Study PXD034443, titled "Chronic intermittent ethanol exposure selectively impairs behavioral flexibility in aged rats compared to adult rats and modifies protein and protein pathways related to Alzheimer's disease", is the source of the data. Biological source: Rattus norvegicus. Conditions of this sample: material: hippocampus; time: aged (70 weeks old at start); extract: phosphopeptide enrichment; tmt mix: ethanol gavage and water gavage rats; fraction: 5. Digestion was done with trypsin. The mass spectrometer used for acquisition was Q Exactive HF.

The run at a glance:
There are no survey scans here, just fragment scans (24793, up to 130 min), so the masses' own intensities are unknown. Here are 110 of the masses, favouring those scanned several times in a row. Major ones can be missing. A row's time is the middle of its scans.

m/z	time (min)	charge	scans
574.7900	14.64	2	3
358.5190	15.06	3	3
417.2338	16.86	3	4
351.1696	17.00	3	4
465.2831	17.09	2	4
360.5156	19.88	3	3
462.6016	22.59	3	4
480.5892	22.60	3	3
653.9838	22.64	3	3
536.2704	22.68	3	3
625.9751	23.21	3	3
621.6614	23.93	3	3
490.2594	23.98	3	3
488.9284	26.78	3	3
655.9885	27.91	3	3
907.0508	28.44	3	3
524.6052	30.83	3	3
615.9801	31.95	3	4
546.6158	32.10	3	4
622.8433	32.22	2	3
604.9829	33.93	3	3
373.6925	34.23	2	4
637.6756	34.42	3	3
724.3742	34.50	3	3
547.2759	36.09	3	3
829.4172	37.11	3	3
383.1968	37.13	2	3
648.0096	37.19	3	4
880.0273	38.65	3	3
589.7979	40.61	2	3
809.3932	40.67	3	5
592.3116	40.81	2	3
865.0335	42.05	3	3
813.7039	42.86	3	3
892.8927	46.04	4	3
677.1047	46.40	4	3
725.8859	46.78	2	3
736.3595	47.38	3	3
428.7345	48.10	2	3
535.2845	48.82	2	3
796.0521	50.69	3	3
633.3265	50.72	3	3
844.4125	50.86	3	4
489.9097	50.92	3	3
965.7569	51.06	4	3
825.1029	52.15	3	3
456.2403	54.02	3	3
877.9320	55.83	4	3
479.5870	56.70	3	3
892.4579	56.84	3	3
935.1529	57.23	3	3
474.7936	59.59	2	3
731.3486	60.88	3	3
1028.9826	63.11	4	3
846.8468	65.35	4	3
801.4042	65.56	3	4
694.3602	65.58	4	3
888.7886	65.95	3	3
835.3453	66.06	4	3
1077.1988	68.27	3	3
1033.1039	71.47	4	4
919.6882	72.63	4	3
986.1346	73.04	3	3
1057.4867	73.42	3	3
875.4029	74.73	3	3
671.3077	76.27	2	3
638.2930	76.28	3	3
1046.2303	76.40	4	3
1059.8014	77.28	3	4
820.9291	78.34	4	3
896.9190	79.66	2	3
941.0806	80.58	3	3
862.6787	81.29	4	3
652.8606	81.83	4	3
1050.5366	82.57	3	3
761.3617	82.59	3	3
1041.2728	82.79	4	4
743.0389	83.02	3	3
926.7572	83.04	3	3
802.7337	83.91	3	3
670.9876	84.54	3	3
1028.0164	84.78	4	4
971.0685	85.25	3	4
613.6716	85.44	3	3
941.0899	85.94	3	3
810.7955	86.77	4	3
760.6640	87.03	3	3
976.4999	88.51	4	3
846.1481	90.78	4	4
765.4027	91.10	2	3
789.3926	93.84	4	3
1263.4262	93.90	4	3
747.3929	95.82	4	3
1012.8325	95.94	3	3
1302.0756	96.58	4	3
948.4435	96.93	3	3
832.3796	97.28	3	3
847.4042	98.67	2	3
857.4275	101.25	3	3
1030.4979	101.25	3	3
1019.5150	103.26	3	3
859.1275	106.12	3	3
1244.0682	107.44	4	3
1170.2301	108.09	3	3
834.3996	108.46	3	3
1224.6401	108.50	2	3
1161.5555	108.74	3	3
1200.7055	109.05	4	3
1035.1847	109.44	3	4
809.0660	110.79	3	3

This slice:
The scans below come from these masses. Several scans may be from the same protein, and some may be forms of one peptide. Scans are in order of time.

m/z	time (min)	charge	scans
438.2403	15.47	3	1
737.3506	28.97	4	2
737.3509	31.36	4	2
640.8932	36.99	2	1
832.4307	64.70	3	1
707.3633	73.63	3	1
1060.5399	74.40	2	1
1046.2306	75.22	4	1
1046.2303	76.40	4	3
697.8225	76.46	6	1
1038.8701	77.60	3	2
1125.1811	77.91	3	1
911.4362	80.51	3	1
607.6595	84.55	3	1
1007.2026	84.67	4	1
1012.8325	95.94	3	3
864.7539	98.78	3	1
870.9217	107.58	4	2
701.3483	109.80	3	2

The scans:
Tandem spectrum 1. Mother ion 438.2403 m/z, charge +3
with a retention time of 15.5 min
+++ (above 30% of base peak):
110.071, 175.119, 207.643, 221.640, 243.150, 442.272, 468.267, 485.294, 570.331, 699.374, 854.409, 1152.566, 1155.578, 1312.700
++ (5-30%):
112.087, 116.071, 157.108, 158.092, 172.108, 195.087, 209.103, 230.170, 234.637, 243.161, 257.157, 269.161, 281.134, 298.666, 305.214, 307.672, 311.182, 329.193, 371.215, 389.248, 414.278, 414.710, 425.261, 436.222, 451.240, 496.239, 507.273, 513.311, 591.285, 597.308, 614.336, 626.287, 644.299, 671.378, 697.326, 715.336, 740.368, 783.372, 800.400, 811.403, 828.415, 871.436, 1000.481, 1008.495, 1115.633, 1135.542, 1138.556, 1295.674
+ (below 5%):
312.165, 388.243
Assignments:
110.071,imm. H
112.087,imm. R-NH3
157.108,y1-H2O
158.092,y1-NH3
175.119,y1
221.640,b1++
234.637,y4-NH3++
243.150,y4++
257.157,b2++
298.666,y5-H2O++
305.214,tag ion
307.672,y5++
311.182,PGR internal
371.215,y3-NH3
388.243,y3
414.278,a1
414.710,b5++
436.222,y8++
442.272,b1
468.267,y4-NH3
485.294,y4
513.311,b2
570.331,b3
597.308,y5-NH3
614.336,y5
671.378,a4
699.374,b4
783.372,y7-NH3
800.400,y7
828.415,b5
854.409,y8-NH3
871.436,y8
1312.700,parent
Top hit: [+304.2071]-HAGEEPGRR
Est. probability: 99%

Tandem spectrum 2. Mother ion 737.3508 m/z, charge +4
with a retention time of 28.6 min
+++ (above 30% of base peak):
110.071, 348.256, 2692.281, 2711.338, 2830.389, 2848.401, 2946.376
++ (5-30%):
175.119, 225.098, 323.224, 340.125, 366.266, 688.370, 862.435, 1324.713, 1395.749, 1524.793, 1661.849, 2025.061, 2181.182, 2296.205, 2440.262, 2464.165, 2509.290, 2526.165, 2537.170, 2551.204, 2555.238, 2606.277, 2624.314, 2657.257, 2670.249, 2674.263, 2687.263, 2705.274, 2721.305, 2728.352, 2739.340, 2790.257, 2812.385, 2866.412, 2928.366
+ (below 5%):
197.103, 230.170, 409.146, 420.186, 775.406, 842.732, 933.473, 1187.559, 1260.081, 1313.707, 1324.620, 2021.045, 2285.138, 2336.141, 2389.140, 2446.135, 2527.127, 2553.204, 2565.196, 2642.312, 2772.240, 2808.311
Assignments:
110.071,imm. H
175.119,y1
688.370,y8
775.406,y9
862.435,y10
933.473,y11
2772.240,b23
2946.376,parent
Top hit: [+304.2071]-HS[+79.9663]DSGSDSK[+304.2071]HEASASSSAAAAAAR
Est. probability: 20%
Lower-ranked matches: [+304.2071]-HSDSGSDSK[+304.2071]HEAS[+79.9663]ASSSAAAAAAR, probability 15%; [+304.2071]-HSDS[+79.9663]GSDSK[+304.2071]HEASASSSAAAAAAR, probability 10%; [+304.2071]-HSDSGS[+79.9663]DSK[+304.2071]HEASASSSAAAAAAR, probability 5%
The doubt is over which residue is modified.

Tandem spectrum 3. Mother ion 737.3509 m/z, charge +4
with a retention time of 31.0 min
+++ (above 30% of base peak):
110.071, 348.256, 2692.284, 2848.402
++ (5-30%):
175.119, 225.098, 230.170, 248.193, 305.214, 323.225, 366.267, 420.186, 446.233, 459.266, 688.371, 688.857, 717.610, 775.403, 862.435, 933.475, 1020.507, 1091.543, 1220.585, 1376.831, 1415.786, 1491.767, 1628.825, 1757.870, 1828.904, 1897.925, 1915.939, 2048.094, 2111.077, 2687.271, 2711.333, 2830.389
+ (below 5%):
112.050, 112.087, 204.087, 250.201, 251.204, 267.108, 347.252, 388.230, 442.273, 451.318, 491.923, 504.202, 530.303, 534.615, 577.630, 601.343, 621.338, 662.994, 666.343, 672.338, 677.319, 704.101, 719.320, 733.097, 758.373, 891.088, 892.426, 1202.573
Assignments:
110.071,imm. H
112.087,imm. R-NH3
175.119,y1
305.214,tag ion
388.230,y4
442.273,b1
459.266,y5
530.303,y6
601.343,y7
688.371,y8
733.097,parent-NH3++++
758.373,y9-NH3
775.403,y9
862.435,y10
933.475,y11
1020.507,y12
1091.543,y13
1202.573,y14-H2O
1220.585,y14
1491.767,b9-H3PO4
1628.825,b10-H3PO4
1757.870,b11-H3PO4
1828.904,b12-H3PO4
1915.939,b13-H3PO4
Top hit: [+304.2071]-HS[+79.9663]DSGSDSK[+304.2071]HEASASSSAAAAAAR
Est. probability: 40%
Lower-ranked matches: [+304.2071]-HSDSGS[+79.9663]DSK[+304.2071]HEASASSSAAAAAAR, probability 20%; [+304.2071]-HSDS[+79.9663]GSDSK[+304.2071]HEASASSSAAAAAAR, probability 20%; [+304.2071]-HSDSGSDS[+79.9663]K[+304.2071]HEASASSSAAAAAAR, probability 20%
The doubt is over which residue is modified.

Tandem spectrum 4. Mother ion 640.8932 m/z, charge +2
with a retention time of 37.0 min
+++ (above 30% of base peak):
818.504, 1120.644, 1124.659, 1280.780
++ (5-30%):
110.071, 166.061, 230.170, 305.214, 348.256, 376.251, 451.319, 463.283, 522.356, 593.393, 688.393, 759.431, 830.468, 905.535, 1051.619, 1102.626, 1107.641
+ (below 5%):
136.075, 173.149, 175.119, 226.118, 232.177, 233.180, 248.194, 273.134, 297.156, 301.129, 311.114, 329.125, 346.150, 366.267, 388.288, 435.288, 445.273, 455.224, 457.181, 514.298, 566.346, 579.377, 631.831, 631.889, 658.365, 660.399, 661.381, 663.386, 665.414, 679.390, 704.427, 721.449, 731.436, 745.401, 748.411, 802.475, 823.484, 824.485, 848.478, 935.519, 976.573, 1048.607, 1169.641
Assignments:
297.156,PQA internal
305.214,tag ion
348.256,a1
376.251,b1
435.288,a2
445.273,b2-H2O
451.319,y1
463.283,b2
522.356,y2
593.393,y3
631.889,parent-H2O++
660.399,a4
688.393,b4
704.427,y4-NH3
721.449,y4
731.436,a5
759.431,b5
802.475,a6
818.504,y5
830.468,b6
905.535,y6
1280.780,parent
Top hit: [+304.2071]-ASPQAAK[+304.2071]
Est. probability: 99%

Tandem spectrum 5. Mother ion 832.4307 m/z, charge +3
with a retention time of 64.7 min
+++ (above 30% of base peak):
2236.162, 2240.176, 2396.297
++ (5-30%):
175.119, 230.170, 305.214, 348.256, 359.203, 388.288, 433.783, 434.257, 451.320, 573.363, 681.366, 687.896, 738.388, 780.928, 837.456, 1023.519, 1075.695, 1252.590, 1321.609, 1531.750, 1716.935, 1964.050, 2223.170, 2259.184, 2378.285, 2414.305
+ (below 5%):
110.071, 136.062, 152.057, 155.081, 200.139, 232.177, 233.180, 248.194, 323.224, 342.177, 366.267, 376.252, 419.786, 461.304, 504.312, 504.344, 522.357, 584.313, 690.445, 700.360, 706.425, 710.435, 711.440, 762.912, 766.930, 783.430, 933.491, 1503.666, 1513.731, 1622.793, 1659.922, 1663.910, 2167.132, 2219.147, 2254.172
Assignments:
175.119,y1
305.214,tag ion
342.177,y3-NH3
359.203,y3
433.783,b2++
434.257,b1
573.363,b5-H3PO4++
584.313,y5
681.366,y6
687.896,b8-H3PO4++
738.388,y7
780.928,b10-H3PO4++
837.456,y8
1023.519,y10
1252.590,y13
1321.609,y14-H3PO4
1531.750,y16-H3PO4
1659.922,b11-H3PO4
1716.935,b12-H3PO4
1964.050,y17-H3PO4
2223.170,b17-H3PO4
Top hit: [+304.2071]-EK[+304.2071]PLS[+79.9663]GGDGEVGPPQPSR
Est. probability: 99%

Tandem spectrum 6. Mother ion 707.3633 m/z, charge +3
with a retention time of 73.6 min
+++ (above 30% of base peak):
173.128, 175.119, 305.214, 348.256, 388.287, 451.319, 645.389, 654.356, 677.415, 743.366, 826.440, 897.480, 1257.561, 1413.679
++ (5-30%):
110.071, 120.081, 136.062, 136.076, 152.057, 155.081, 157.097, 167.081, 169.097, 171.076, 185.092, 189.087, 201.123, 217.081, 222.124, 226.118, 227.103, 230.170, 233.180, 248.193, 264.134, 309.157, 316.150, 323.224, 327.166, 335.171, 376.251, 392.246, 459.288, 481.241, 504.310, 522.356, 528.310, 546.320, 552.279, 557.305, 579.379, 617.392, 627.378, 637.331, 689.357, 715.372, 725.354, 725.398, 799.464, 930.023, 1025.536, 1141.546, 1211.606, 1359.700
Assignments:
175.119,y1
305.214,tag ion
309.157,PTQ-H2O internal
327.166,PTQ internal
348.256,a1
376.251,b1
459.288,b2-H3PO4
481.241,PGPTQ internal
546.320,b3-H3PO4
552.279,PGPTQA internal
557.305,y5
637.331,y6-NH3
645.389,b4-H3PO4
654.356,y6
689.357,y14++
715.372,a4
725.354,b4-H2O
725.398,y7
743.366,b4
799.464,b6-H3PO4
826.440,y8
897.480,y9
1025.536,y10
1359.700,y14-H2O
Top hit: [+304.2071]-AT[+79.9663]SVPGPTQATAPPEVGR
Est. probability: 90%
Lower-ranked matches: [+304.2071]-ATS[+79.9663]VPGPTQATAPPEVGR, probability 10%
The doubt is over which residue is modified.

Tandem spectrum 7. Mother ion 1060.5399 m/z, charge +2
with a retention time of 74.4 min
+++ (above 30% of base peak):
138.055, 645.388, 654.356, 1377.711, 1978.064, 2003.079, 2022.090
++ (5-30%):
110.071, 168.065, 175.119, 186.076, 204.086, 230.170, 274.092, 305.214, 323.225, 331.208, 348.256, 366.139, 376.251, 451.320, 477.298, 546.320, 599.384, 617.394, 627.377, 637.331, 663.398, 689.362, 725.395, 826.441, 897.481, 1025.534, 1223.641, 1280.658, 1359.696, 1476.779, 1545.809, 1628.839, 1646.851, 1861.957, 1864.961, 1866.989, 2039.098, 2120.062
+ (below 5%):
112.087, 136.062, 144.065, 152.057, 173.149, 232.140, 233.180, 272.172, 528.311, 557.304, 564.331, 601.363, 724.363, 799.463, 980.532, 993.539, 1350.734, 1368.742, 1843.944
The same neutral mass as scan 6, in a different charge state. A modification may sit on another residue here, which would move the fragments between the two sites. Shared peaks include scan 6's y1, y5, y6, y7, y8, y9, y10 and y14++.
Assignments:
112.087,imm. R-NH3
175.119,y1
232.140,y2
305.214,tag ion
331.208,y3
348.256,a1
376.251,b1
477.298,b2
546.320,b3-H3PO4
557.304,y5
637.331,y6-NH3
645.388,b4-H3PO4
654.356,y6
689.362,y14++
725.395,y7
799.463,b6-H3PO4
826.441,y8
897.481,y9
1025.534,y10
1223.641,y12
1280.658,y13
1359.696,y14-H2O
1368.742,b12-H3PO4
1377.711,y14
1476.779,y15
1545.809,y16-H3PO4
1646.851,y17-H3PO4
2120.062,parent
Top hit: [+304.2071]-ATS[+79.9663]VPGPTQATAPPEVGR
Est. probability: 99%

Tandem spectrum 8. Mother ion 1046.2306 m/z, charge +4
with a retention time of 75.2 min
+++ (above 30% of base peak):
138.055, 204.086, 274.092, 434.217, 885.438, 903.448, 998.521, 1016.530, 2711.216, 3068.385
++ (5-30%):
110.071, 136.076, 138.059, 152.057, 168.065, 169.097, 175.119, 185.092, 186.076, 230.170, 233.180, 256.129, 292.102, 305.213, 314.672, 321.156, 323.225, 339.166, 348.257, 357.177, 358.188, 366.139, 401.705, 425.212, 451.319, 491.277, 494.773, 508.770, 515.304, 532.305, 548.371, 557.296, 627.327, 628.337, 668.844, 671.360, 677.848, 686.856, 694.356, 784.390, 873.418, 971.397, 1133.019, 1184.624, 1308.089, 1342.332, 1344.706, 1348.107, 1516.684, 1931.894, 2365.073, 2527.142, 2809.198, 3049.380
Assignments:
110.071,imm. H
136.076,imm. Y
169.097,PA internal
175.119,y1
185.092,PS internal
256.129,PAS internal
305.213,tag ion
314.672,b3++
357.177,PAST internal
358.188,b4++
401.705,b5++
491.277,b2
508.770,b7++
515.304,y4
557.296,b8++
627.327,b10-H2O++
628.337,b3
671.360,y6-H3PO4
677.848,b11-H2O++
686.856,b11++
784.390,b5-H2O
873.418,y8-H3PO4
885.438,b6-H2O
903.448,b6
971.397,y8
998.521,b7-H2O
1016.530,b7
1184.624,b9
1308.089,y25-H3PO4++
1931.894,y18-H3PO4
2365.073,y23-H3PO4
3068.385,y30-H3PO4
Top hit: [+304.2071]-GEHSSTLPASTPSYTSGTSPTSLSSLEEDSDSS[+79.9663]PSRR
Est. probability: 60%
Lower-ranked matches: [+304.2071]-GEHSSTLPASTPSYTSGTSPTSLSSLEEDSDS[+79.9663]SPSRR, probability 25%
The doubt is over which residue is modified.

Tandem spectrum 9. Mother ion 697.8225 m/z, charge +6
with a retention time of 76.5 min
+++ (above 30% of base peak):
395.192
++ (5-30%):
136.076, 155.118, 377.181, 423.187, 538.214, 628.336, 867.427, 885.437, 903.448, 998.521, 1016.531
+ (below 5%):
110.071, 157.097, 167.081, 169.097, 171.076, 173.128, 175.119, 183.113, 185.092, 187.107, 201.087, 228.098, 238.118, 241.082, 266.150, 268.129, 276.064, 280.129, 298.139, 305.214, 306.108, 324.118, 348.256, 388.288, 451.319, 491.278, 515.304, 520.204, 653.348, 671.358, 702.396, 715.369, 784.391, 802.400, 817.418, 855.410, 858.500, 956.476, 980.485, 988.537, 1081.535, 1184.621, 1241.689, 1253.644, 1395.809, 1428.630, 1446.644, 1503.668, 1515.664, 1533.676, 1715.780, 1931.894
Assignments:
110.071,imm. H
136.076,imm. Y
175.119,y1
305.214,tag ion
491.278,b2
515.304,y4
628.336,b3
671.358,y6-H3PO4
715.369,b4
784.391,b5-H2O
802.400,b5
885.437,b6-H2O
903.448,b6
988.537,a7
998.521,b7-H2O
1016.531,b7
1184.621,b9
1253.644,b10-H2O
1446.644,y13-H3PO4
1533.676,y14-H3PO4
1931.894,y18-H3PO4
Top hit: [+304.2071]-GEHSSTLPASTPSYTSGTSPTSLSSLEEDSDSS[+79.9663]PSRR
Est. probability: 55%
Lower-ranked matches: [+304.2071]-GEHSSTLPASTPSYTSGTSPTSLSSLEEDSDS[+79.9663]SPSRR, probability 15%; [+304.2071]-GEHSSTLPASTPSYTSGTSPTSLSS[+79.9663]LEEDSDSSPSRR, probability 5%
The doubt is over which residue is modified.

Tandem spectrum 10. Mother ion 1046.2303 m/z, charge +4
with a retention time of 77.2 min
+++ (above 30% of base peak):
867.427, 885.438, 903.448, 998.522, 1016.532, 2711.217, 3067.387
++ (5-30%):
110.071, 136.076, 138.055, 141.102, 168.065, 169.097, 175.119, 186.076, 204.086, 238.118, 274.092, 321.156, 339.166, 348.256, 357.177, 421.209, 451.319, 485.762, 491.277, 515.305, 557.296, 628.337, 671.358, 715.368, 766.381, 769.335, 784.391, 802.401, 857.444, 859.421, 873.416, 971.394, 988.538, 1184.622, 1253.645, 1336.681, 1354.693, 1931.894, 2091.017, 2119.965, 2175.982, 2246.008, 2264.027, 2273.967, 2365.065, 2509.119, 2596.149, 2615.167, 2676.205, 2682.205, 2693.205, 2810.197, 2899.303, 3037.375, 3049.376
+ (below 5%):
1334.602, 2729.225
Assignments:
110.071,imm. H
136.076,imm. Y
141.102,PA-CO internal
169.097,PA internal
175.119,y1
357.177,PAST internal
491.277,b2
515.305,y4
557.296,b8++
628.337,b3
671.358,y6-H3PO4
715.368,b4
769.335,y6
784.391,b5-H2O
802.401,b5
873.416,y8-H3PO4
885.438,b6-H2O
903.448,b6
971.394,y8
988.538,a7
998.522,b7-H2O
1016.532,b7
1184.622,b9
1253.645,b10-H2O
1354.693,b11-H2O
1931.894,y18-H3PO4
2119.965,y20-H3PO4
2264.027,y22-H3PO4
2365.065,y23-H3PO4
2615.167,y25-H3PO4
2810.197,y26
Top hit: [+304.2071]-GEHSSTLPASTPSYTSGTSPTSLSSLEEDSDSS[+79.9663]PSRR
Est. probability: 70%
Lower-ranked matches: [+304.2071]-GEHSSTLPASTPSYTSGTSPTSLSSLEEDSDS[+79.9663]SPSRR, probability 25%
The doubt is over which residue is modified.

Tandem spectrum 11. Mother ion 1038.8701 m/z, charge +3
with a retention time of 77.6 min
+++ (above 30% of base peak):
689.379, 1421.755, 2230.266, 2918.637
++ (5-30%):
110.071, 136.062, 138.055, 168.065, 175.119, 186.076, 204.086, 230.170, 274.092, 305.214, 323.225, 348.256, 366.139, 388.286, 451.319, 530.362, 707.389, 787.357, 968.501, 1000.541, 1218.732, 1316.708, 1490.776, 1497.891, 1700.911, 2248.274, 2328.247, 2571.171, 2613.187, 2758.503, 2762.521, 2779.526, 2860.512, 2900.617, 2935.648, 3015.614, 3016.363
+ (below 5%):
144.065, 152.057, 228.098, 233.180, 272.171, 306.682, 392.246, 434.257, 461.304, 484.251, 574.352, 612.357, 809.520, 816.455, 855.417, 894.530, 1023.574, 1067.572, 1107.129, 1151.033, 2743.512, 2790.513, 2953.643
Assignments:
175.119,y1
305.214,tag ion
392.246,b1
574.352,b3-H3PO4
689.379,b4-H3PO4
707.389,b7++
787.357,b4
894.530,y5
1023.574,y6
1218.732,b6-H3PO4
1316.708,b6
1421.755,y10
1490.776,y11-H3PO4
1700.911,y13-H3PO4
2230.266,y15-H3PO4
2328.247,y15
Top hit: [+304.2071]-SLS[+79.9663]DPK[+304.2071]PLS[+79.9663]PTAEESAK[+304.2071]ER
Est. probability: 95%

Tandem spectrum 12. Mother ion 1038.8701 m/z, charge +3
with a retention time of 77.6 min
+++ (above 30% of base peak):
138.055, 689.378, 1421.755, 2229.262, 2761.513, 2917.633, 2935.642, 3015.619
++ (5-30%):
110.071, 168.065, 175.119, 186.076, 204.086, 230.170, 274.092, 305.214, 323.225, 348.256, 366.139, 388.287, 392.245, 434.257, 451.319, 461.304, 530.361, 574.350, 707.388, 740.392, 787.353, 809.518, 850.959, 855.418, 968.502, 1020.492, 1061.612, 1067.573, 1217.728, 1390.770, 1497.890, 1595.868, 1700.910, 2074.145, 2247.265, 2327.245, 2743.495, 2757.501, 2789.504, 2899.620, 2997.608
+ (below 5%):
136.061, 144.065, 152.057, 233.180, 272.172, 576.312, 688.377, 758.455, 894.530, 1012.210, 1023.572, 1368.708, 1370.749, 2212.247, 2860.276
Same precursor as scan 11 and at about the same time. Recurring here: scan 11's b1, b4, b7++, y1, y5, y6 and y10.
Assignments:
175.119,y1
305.214,tag ion
392.245,b1
574.350,b3-H3PO4
689.378,b4-H3PO4
707.388,b7++
787.353,b4
850.959,y13-H3PO4++
894.530,y5
1023.572,y6
1421.755,y10
1595.868,b9-H3PO4
1700.910,y13-H3PO4
Top hit: [+304.2071]-SLS[+79.9663]DPK[+304.2071]PLS[+79.9663]PTAEESAK[+304.2071]ER
Est. probability: 95%

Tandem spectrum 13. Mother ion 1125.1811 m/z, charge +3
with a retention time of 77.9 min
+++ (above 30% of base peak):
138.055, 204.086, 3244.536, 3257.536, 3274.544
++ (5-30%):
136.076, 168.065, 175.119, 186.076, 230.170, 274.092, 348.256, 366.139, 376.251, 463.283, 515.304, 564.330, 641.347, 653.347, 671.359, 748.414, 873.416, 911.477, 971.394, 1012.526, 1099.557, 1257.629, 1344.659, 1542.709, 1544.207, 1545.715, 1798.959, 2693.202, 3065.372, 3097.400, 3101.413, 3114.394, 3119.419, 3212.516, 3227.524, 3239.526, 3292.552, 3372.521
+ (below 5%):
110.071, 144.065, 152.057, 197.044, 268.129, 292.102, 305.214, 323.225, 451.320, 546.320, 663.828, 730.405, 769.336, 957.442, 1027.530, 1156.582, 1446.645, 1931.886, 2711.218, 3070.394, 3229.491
Assignments:
136.076,imm. Y
175.119,y1
305.214,tag ion
348.256,a1
376.251,b1
463.283,b2
515.304,y4
546.320,b3-H2O
564.330,b3
671.359,y6-H3PO4
730.405,b5-H2O
748.414,b5
769.336,y6
873.416,y8-H3PO4
911.477,b6
971.394,y8
1012.526,b7
1099.557,b8
1156.582,b9
1257.629,b10
1344.659,b11
1446.645,y13-H3PO4
1931.886,y18-H3PO4
3101.413,b28-H3PO4
Top hit: [+304.2071]-ASTPSYTSGTSPTSLSSLEEDSDSS[+79.9663]PSRR
Est. probability: 80%
Lower-ranked matches: [+304.2071]-ASTPSYTSGTSPTSLSSLEEDSDS[+79.9663]SPSRR, probability 20%
The doubt is over which residue is modified.

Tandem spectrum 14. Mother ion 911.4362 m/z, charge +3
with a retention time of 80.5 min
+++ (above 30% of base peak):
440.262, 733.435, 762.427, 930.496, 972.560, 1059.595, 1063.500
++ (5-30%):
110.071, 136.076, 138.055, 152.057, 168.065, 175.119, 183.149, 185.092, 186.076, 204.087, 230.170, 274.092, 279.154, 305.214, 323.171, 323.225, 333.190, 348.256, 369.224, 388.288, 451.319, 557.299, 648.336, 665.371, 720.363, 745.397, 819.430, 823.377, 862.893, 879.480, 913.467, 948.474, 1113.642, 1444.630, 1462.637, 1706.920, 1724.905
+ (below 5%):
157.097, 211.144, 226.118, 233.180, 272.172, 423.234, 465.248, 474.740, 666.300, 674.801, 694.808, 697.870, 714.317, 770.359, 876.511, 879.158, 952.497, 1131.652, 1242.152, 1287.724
Assignments:
110.071,imm. H
136.076,imm. Y
157.097,SP-CO internal
175.119,y1
183.149,PL-CO internal
185.092,SP internal
211.144,PL internal
226.118,PQ internal
279.154,b2++
305.214,tag ion
323.171,PPQ internal
333.190,y6++
423.234,y4-NH3
440.262,y4
474.740,b5++
557.299,b2
665.371,y6
674.801,b9-H3PO4++
720.363,b3
745.397,y7-NH3
762.427,y7
819.430,b4
948.474,b5
972.560,y9
1059.595,y10
1063.500,b6
1462.637,b11-H3PO4
Top hit: [+304.2071]-HDYVEDSS[+79.9663]EGGLSPLPPQPPAR
Est. probability: 70%
Lower-ranked matches: [+304.2071]-HDYVEDS[+79.9663]SEGGLSPLPPQPPAR, probability 25%
The doubt is over which residue is modified.

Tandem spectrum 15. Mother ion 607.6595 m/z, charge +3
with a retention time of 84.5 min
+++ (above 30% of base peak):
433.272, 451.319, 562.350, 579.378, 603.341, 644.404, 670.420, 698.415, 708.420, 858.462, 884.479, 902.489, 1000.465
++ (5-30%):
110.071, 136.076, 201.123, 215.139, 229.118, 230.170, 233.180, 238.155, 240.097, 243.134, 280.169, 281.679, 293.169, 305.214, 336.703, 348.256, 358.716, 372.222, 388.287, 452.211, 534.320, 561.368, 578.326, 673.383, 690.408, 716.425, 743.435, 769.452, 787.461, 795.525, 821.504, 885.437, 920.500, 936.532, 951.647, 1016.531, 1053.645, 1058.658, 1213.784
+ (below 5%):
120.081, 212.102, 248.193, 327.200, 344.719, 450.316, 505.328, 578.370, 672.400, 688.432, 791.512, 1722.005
Assignments:
201.123,DL-CO internal
215.139,LE-CO internal
229.118,DL internal
243.134,LE internal
281.679,y2-NH3++
305.214,tag ion
433.272,b1
451.319,y1
534.320,b2
561.368,y2-H2O
562.350,y2-NH3
579.378,y2
603.341,b3-H3PO4
690.408,y3-H2O
708.420,y3
716.425,b4-H3PO4
787.461,b5-H3PO4
821.504,y4
885.437,b5
902.489,b6-H3PO4
936.532,y5
1000.465,b6
Top hit: [+304.2071]-QTS[+79.9663]LADLEQK[+304.2071]
Est. probability: 98%

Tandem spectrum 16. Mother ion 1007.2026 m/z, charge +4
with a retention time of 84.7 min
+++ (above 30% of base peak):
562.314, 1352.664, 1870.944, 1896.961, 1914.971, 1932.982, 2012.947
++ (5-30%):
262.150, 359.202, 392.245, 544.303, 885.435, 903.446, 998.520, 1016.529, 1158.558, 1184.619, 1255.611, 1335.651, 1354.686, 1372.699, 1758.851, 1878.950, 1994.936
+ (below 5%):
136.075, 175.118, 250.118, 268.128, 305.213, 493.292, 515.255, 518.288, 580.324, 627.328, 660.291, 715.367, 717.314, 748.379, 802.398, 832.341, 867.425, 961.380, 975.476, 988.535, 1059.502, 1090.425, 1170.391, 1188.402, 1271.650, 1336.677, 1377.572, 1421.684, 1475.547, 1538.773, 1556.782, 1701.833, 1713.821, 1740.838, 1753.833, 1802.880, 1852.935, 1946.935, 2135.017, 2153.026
Assignments:
136.075,imm. Y
175.118,y1
262.150,y2
305.213,tag ion
359.202,y3
515.255,y5-H3PO4
627.328,b10-H2O++
715.367,b4
717.314,y7-H3PO4
802.398,b5
832.341,y8-H3PO4
885.435,b6-H2O
903.446,b6
961.380,y9-H3PO4
988.535,a7
998.520,b7-H2O
1016.529,b7
1090.425,y10-H3PO4
1170.391,y10-H2O
1184.619,b9
1188.402,y10
1271.650,b10
1354.686,b11-H2O
1372.699,b11
1377.572,y13-H3PO4
1475.547,y13
1538.773,b13-H2O
1556.782,b13
1701.833,b14-H2O
1802.880,b15-H2O
1946.935,b17-H2O
2135.017,b19-H2O
2153.026,b19
Top hit: [+304.2071]-GEHSSTLPASTPSYTSGTSPTSLSSLEEDSDSS[+79.9663]PSR
Est. probability: 65%
Lower-ranked matches: [+304.2071]-GEHSSTLPASTPSYTSGTSPTSLSSLEEDSDS[+79.9663]SPSR, probability 25%; [+304.2071]-GEHSSTLPASTPSYTSGTSPTSLSSLEEDS[+79.9663]DSSPSR, probability 10%
The doubt is over which residue is modified.

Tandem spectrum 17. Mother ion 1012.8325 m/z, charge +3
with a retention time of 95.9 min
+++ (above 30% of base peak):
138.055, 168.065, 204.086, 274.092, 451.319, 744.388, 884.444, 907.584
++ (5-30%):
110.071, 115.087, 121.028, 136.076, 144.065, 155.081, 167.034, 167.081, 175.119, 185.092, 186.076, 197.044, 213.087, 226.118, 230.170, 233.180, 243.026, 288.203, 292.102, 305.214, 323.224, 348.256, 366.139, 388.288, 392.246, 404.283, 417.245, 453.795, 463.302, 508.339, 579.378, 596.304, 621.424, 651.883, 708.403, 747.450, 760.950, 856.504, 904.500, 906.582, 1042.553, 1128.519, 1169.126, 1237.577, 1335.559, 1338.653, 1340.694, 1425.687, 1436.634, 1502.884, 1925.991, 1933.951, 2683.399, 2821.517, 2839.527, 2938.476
Assignments:
175.119,y1
288.203,y2
305.214,tag ion
392.246,b1
417.245,y3
596.304,PPSNLS internal
651.883,b7-H3PO4++
744.388,y6
884.444,y8-H3PO4
907.584,b3-H3PO4
1128.519,y10-H3PO4
1338.653,y12-H3PO4
1425.687,y13-H3PO4
1436.634,y12
1502.884,b9-H3PO4
1933.951,y18-H3PO4
Top hit: [+304.2071]-SK[+304.2071]T[+79.9663]PPSNLSPIEDAS[+79.9663]PTEELR
Est. probability: 60%
Lower-ranked matches: [+304.2071]-SK[+304.2071]TPPS[+79.9663]NLSPIEDAS[+79.9663]PTEELR, probability 35%
The doubt is over which residue is modified.

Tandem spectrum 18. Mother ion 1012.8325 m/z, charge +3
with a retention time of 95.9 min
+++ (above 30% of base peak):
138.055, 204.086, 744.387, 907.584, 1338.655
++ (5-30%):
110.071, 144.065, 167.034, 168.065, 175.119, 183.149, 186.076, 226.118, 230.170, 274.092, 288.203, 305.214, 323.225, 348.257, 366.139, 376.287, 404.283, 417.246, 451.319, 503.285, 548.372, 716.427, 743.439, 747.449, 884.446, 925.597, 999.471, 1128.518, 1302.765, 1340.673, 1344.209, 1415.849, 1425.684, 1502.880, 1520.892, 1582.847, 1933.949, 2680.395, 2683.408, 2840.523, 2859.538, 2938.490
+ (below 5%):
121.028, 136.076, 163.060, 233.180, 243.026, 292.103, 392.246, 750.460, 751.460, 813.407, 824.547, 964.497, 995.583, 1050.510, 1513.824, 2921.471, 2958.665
Assignments:
175.119,y1
288.203,y2
305.214,tag ion
392.246,b1
417.246,y3
503.285,b3++
744.387,y6
813.407,y7-H3PO4
824.547,b2
884.446,y8-H3PO4
907.584,b3-H3PO4
999.471,y9-H3PO4
1128.518,y10-H3PO4
1302.765,b7-H3PO4
1338.655,y12-H3PO4
1415.849,b8-H3PO4
1425.684,y13-H3PO4
1502.880,b9-H3PO4
1513.824,b8
1582.847,b9-H2O
1933.949,y18-H3PO4
Top hit: [+304.2071]-SK[+304.2071]T[+79.9663]PPSNLSPIEDAS[+79.9663]PTEELR
Est. probability: 90%
Lower-ranked matches: [+304.2071]-SK[+304.2071]TPPS[+79.9663]NLSPIEDAS[+79.9663]PTEELR, probability 10%
The doubt is over which residue is modified.

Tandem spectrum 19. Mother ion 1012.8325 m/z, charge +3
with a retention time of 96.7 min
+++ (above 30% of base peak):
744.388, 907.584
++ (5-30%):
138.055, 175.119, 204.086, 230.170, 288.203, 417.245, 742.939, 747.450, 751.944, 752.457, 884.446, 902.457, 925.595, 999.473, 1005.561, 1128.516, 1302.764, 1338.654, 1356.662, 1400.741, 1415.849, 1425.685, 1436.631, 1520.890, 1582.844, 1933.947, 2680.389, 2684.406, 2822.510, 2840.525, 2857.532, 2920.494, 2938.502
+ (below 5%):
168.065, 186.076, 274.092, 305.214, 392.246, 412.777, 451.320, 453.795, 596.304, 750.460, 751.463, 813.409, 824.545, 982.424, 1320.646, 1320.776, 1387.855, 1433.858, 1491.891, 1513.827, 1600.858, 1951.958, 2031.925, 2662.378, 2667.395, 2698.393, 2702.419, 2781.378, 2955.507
The same precursor as scan 18. The peaks in common include that scan's b1, b2, b8, y1, y2, y3 and y6.
Assignments:
175.119,y1
288.203,y2
305.214,tag ion
392.246,b1
412.777,b2++
417.245,y3
596.304,PPSNLS internal
744.388,y6
751.944,b9-H3PO4++
813.409,y7-H3PO4
824.545,b2
884.446,y8-H3PO4
907.584,b3-H3PO4
982.424,y8
999.473,y9-H3PO4
1005.561,b3
1128.516,y10-H3PO4
1302.764,b7-H3PO4
1338.654,y12-H3PO4
1400.741,b7
1415.849,b8-H3PO4
1425.685,y13-H3PO4
1436.631,y12
1513.827,b8
1582.844,b9-H2O
1600.858,b9
1933.947,y18-H3PO4
2031.925,y18
Top hit: [+304.2071]-SK[+304.2071]T[+79.9663]PPSNLSPIEDAS[+79.9663]PTEELR
Est. probability: 98%

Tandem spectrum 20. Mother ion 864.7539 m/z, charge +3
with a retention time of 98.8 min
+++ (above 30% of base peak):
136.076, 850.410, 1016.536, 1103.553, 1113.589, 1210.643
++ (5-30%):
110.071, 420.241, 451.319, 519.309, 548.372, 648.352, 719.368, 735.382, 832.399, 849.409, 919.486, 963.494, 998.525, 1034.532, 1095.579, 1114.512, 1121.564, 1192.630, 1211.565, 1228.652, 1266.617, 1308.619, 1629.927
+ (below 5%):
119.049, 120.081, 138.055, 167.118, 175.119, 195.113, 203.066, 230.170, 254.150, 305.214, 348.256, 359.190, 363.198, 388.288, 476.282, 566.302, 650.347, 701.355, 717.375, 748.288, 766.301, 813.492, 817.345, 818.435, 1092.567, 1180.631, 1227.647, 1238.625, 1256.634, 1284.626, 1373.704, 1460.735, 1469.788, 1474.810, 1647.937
Assignments:
136.076,imm. Y
167.118,PP-CO internal
175.119,y1
195.113,PP internal
203.066,SD internal
305.214,tag ion
363.198,y3
420.241,b1
476.282,y4
519.309,b2
648.352,b3
650.347,y6
717.375,b4-H2O
719.368,y7-H3PO4
735.382,b4
817.345,y7
818.435,y8-H3PO4
832.399,b5-H2O
850.410,b5
919.486,y9-H3PO4
963.494,b6
1034.532,b7
1103.553,b8-H2O
1113.589,y11-H3PO4
1114.512,y10
1121.564,b8
1210.643,y12-H3PO4
1211.565,y11
1256.634,a9
1266.617,b9-H2O
1284.626,b9
1308.619,y12
1373.704,y13-H3PO4
Top hit: [+304.2071]-DVESDLASYPPPTVS[+79.9663]SSLTSR
Est. probability: 95%

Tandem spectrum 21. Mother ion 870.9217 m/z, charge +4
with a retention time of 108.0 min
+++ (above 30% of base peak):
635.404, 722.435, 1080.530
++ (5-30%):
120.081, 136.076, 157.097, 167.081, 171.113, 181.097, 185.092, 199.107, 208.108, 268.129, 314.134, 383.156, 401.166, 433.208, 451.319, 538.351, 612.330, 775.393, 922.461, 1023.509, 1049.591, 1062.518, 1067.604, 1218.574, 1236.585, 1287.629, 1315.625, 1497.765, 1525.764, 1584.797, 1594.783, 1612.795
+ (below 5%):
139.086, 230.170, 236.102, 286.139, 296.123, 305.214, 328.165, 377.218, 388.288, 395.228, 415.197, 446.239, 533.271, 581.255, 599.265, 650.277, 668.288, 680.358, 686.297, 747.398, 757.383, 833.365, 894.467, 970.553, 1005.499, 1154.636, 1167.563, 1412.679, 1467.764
Assignments:
120.081,imm. F
136.076,imm. Y
157.097,SP-CO internal
167.081,SP-H2O internal
171.113,TP-CO internal
181.097,TP-H2O internal
185.092,SP internal
199.107,TP internal
268.129,PST-H2O internal
286.139,PST internal
296.123,PSE-H2O internal
305.214,tag ion
314.134,PSE internal
395.228,PPLS internal
401.166,PSES internal
433.208,SPTF internal
451.319,y1
538.351,y2
599.265,PSTPSE internal
612.330,b3
635.404,y3
722.435,y4
747.398,a4
757.383,b4-H2O
775.393,b4
894.467,a5
922.461,b5
970.553,y6
1005.499,b6-H2O
1023.509,b6
1049.591,y7-H2O
1062.518,b7-H2O
1067.604,y7
1080.530,b7
1154.636,y8
1167.563,b8
1236.585,b9-H3PO4
1467.764,y11
Top hit: [+304.2071]-GYSYFTGSS[+79.9663]PPLSPSTPSESPTFSPSK[+304.2071]
Est. probability: 70%
Lower-ranked matches: [+304.2071]-GYSYFTGSSPPLS[+79.9663]PSTPSESPTFSPSK[+304.2071], probability 15%; [+304.2071]-GYSYFTGSSPPLSPST[+79.9663]PSESPTFSPSK[+304.2071], probability 5%
The doubt is over which residue is modified.

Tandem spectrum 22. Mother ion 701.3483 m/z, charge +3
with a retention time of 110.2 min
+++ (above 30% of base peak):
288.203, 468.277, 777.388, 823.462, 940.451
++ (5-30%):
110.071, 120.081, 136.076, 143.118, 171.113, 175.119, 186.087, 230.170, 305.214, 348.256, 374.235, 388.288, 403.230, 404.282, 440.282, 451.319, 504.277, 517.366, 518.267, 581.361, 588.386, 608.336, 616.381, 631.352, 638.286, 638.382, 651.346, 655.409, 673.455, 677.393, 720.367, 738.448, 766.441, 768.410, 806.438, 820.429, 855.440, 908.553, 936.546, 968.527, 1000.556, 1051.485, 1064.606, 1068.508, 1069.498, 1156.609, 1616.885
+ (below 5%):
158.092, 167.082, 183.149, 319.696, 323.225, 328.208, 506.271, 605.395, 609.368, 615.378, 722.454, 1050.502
Assignments:
120.081,imm. F
136.076,imm. Y
143.118,LG-CO internal
158.092,y1-NH3
171.113,LG internal
175.119,y1
186.087,GQ internal
288.203,y2
305.214,tag ion
403.230,y3
440.282,a1
468.277,b1
504.277,y4
581.361,b2
638.382,b3
651.346,y5
720.367,y6-H3PO4
738.448,a4
766.441,b4
777.388,y7-H3PO4
806.438,b5-NH3
823.462,b5
908.553,a6
936.546,b6
940.451,y8-H3PO4
1064.606,b7
1068.508,y9-H3PO4
Top hit: [+304.2071]-YLGQGLQYGS[+79.9663]FTDLR
Est. probability: 99%

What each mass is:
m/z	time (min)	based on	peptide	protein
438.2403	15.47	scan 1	[+304.2071]-HAGEEPGRR	Bsn
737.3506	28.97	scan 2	[+304.2071]-HS[+79.9663]DSGSDSK[+304.2071]HEASASSSAAAAAAR (only a guess)	Bsn, if the peptide is right
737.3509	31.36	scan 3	[+304.2071]-HS[+79.9663]DSGSDSK[+304.2071]HEASASSSAAAAAAR (site uncertain)	Bsn
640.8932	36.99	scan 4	[+304.2071]-ASPQAAK[+304.2071]	Bsn
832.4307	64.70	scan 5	[+304.2071]-EK[+304.2071]PLS[+79.9663]GGDGEVGPPQPSR	Bsn
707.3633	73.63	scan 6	[+304.2071]-AT[+79.9663]SVPGPTQATAPPEVGR (site uncertain)	Bsn
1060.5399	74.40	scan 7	[+304.2071]-ATS[+79.9663]VPGPTQATAPPEVGR	Bsn
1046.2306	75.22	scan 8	[+304.2071]-GEHSSTLPASTPSYTSGTSPTSLSSLEEDSDSS[+79.9663]PSRR (site uncertain)	Bsn
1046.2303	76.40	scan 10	[+304.2071]-GEHSSTLPASTPSYTSGTSPTSLSSLEEDSDSS[+79.9663]PSRR (site uncertain)	Bsn
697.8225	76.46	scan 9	[+304.2071]-GEHSSTLPASTPSYTSGTSPTSLSSLEEDSDSS[+79.9663]PSRR (uncertain)	Bsn, if the peptide is right
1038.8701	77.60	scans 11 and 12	[+304.2071]-SLS[+79.9663]DPK[+304.2071]PLS[+79.9663]PTAEESAK[+304.2071]ER	Bsn
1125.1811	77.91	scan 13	[+304.2071]-ASTPSYTSGTSPTSLSSLEEDSDSS[+79.9663]PSRR (site uncertain)	Bsn
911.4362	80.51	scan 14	[+304.2071]-HDYVEDSS[+79.9663]EGGLSPLPPQPPAR (site uncertain)	Bsn
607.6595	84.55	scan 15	[+304.2071]-QTS[+79.9663]LADLEQK[+304.2071]	Bsn
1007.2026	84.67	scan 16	[+304.2071]-GEHSSTLPASTPSYTSGTSPTSLSSLEEDSDSS[+79.9663]PSR (site uncertain)	Bsn
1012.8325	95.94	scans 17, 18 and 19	[+304.2071]-SK[+304.2071]T[+79.9663]PPSNLSPIEDAS[+79.9663]PTEELR	Bsn
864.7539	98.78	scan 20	[+304.2071]-DVESDLASYPPPTVS[+79.9663]SSLTSR	Bsn
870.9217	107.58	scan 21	[+304.2071]-GYSYFTGSS[+79.9663]PPLSPSTPSESPTFSPSK[+304.2071] (site uncertain)	Bsn
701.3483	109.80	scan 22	[+304.2071]-YLGQGLQYGS[+79.9663]FTDLR	Bsn

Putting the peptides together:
- Scans 1, 3, 4, 5, 6, 7, 8, 10, 11, 12, 13, 14, 15, 16, 17, 18, 19, 20, 21 and 22: 15 peptides of Protein bassoon (Bsn, O88778). These scans cover residues 281-298, 569-575, 809-830, 972-1008, 1085-1105, 1444-1488, 2025-2039, 2630-2653, 2843-2861, 3141-3150, 3375-3395 and 3652-3660 of its 3938 residues. Scans 2 and 9 may belong here too.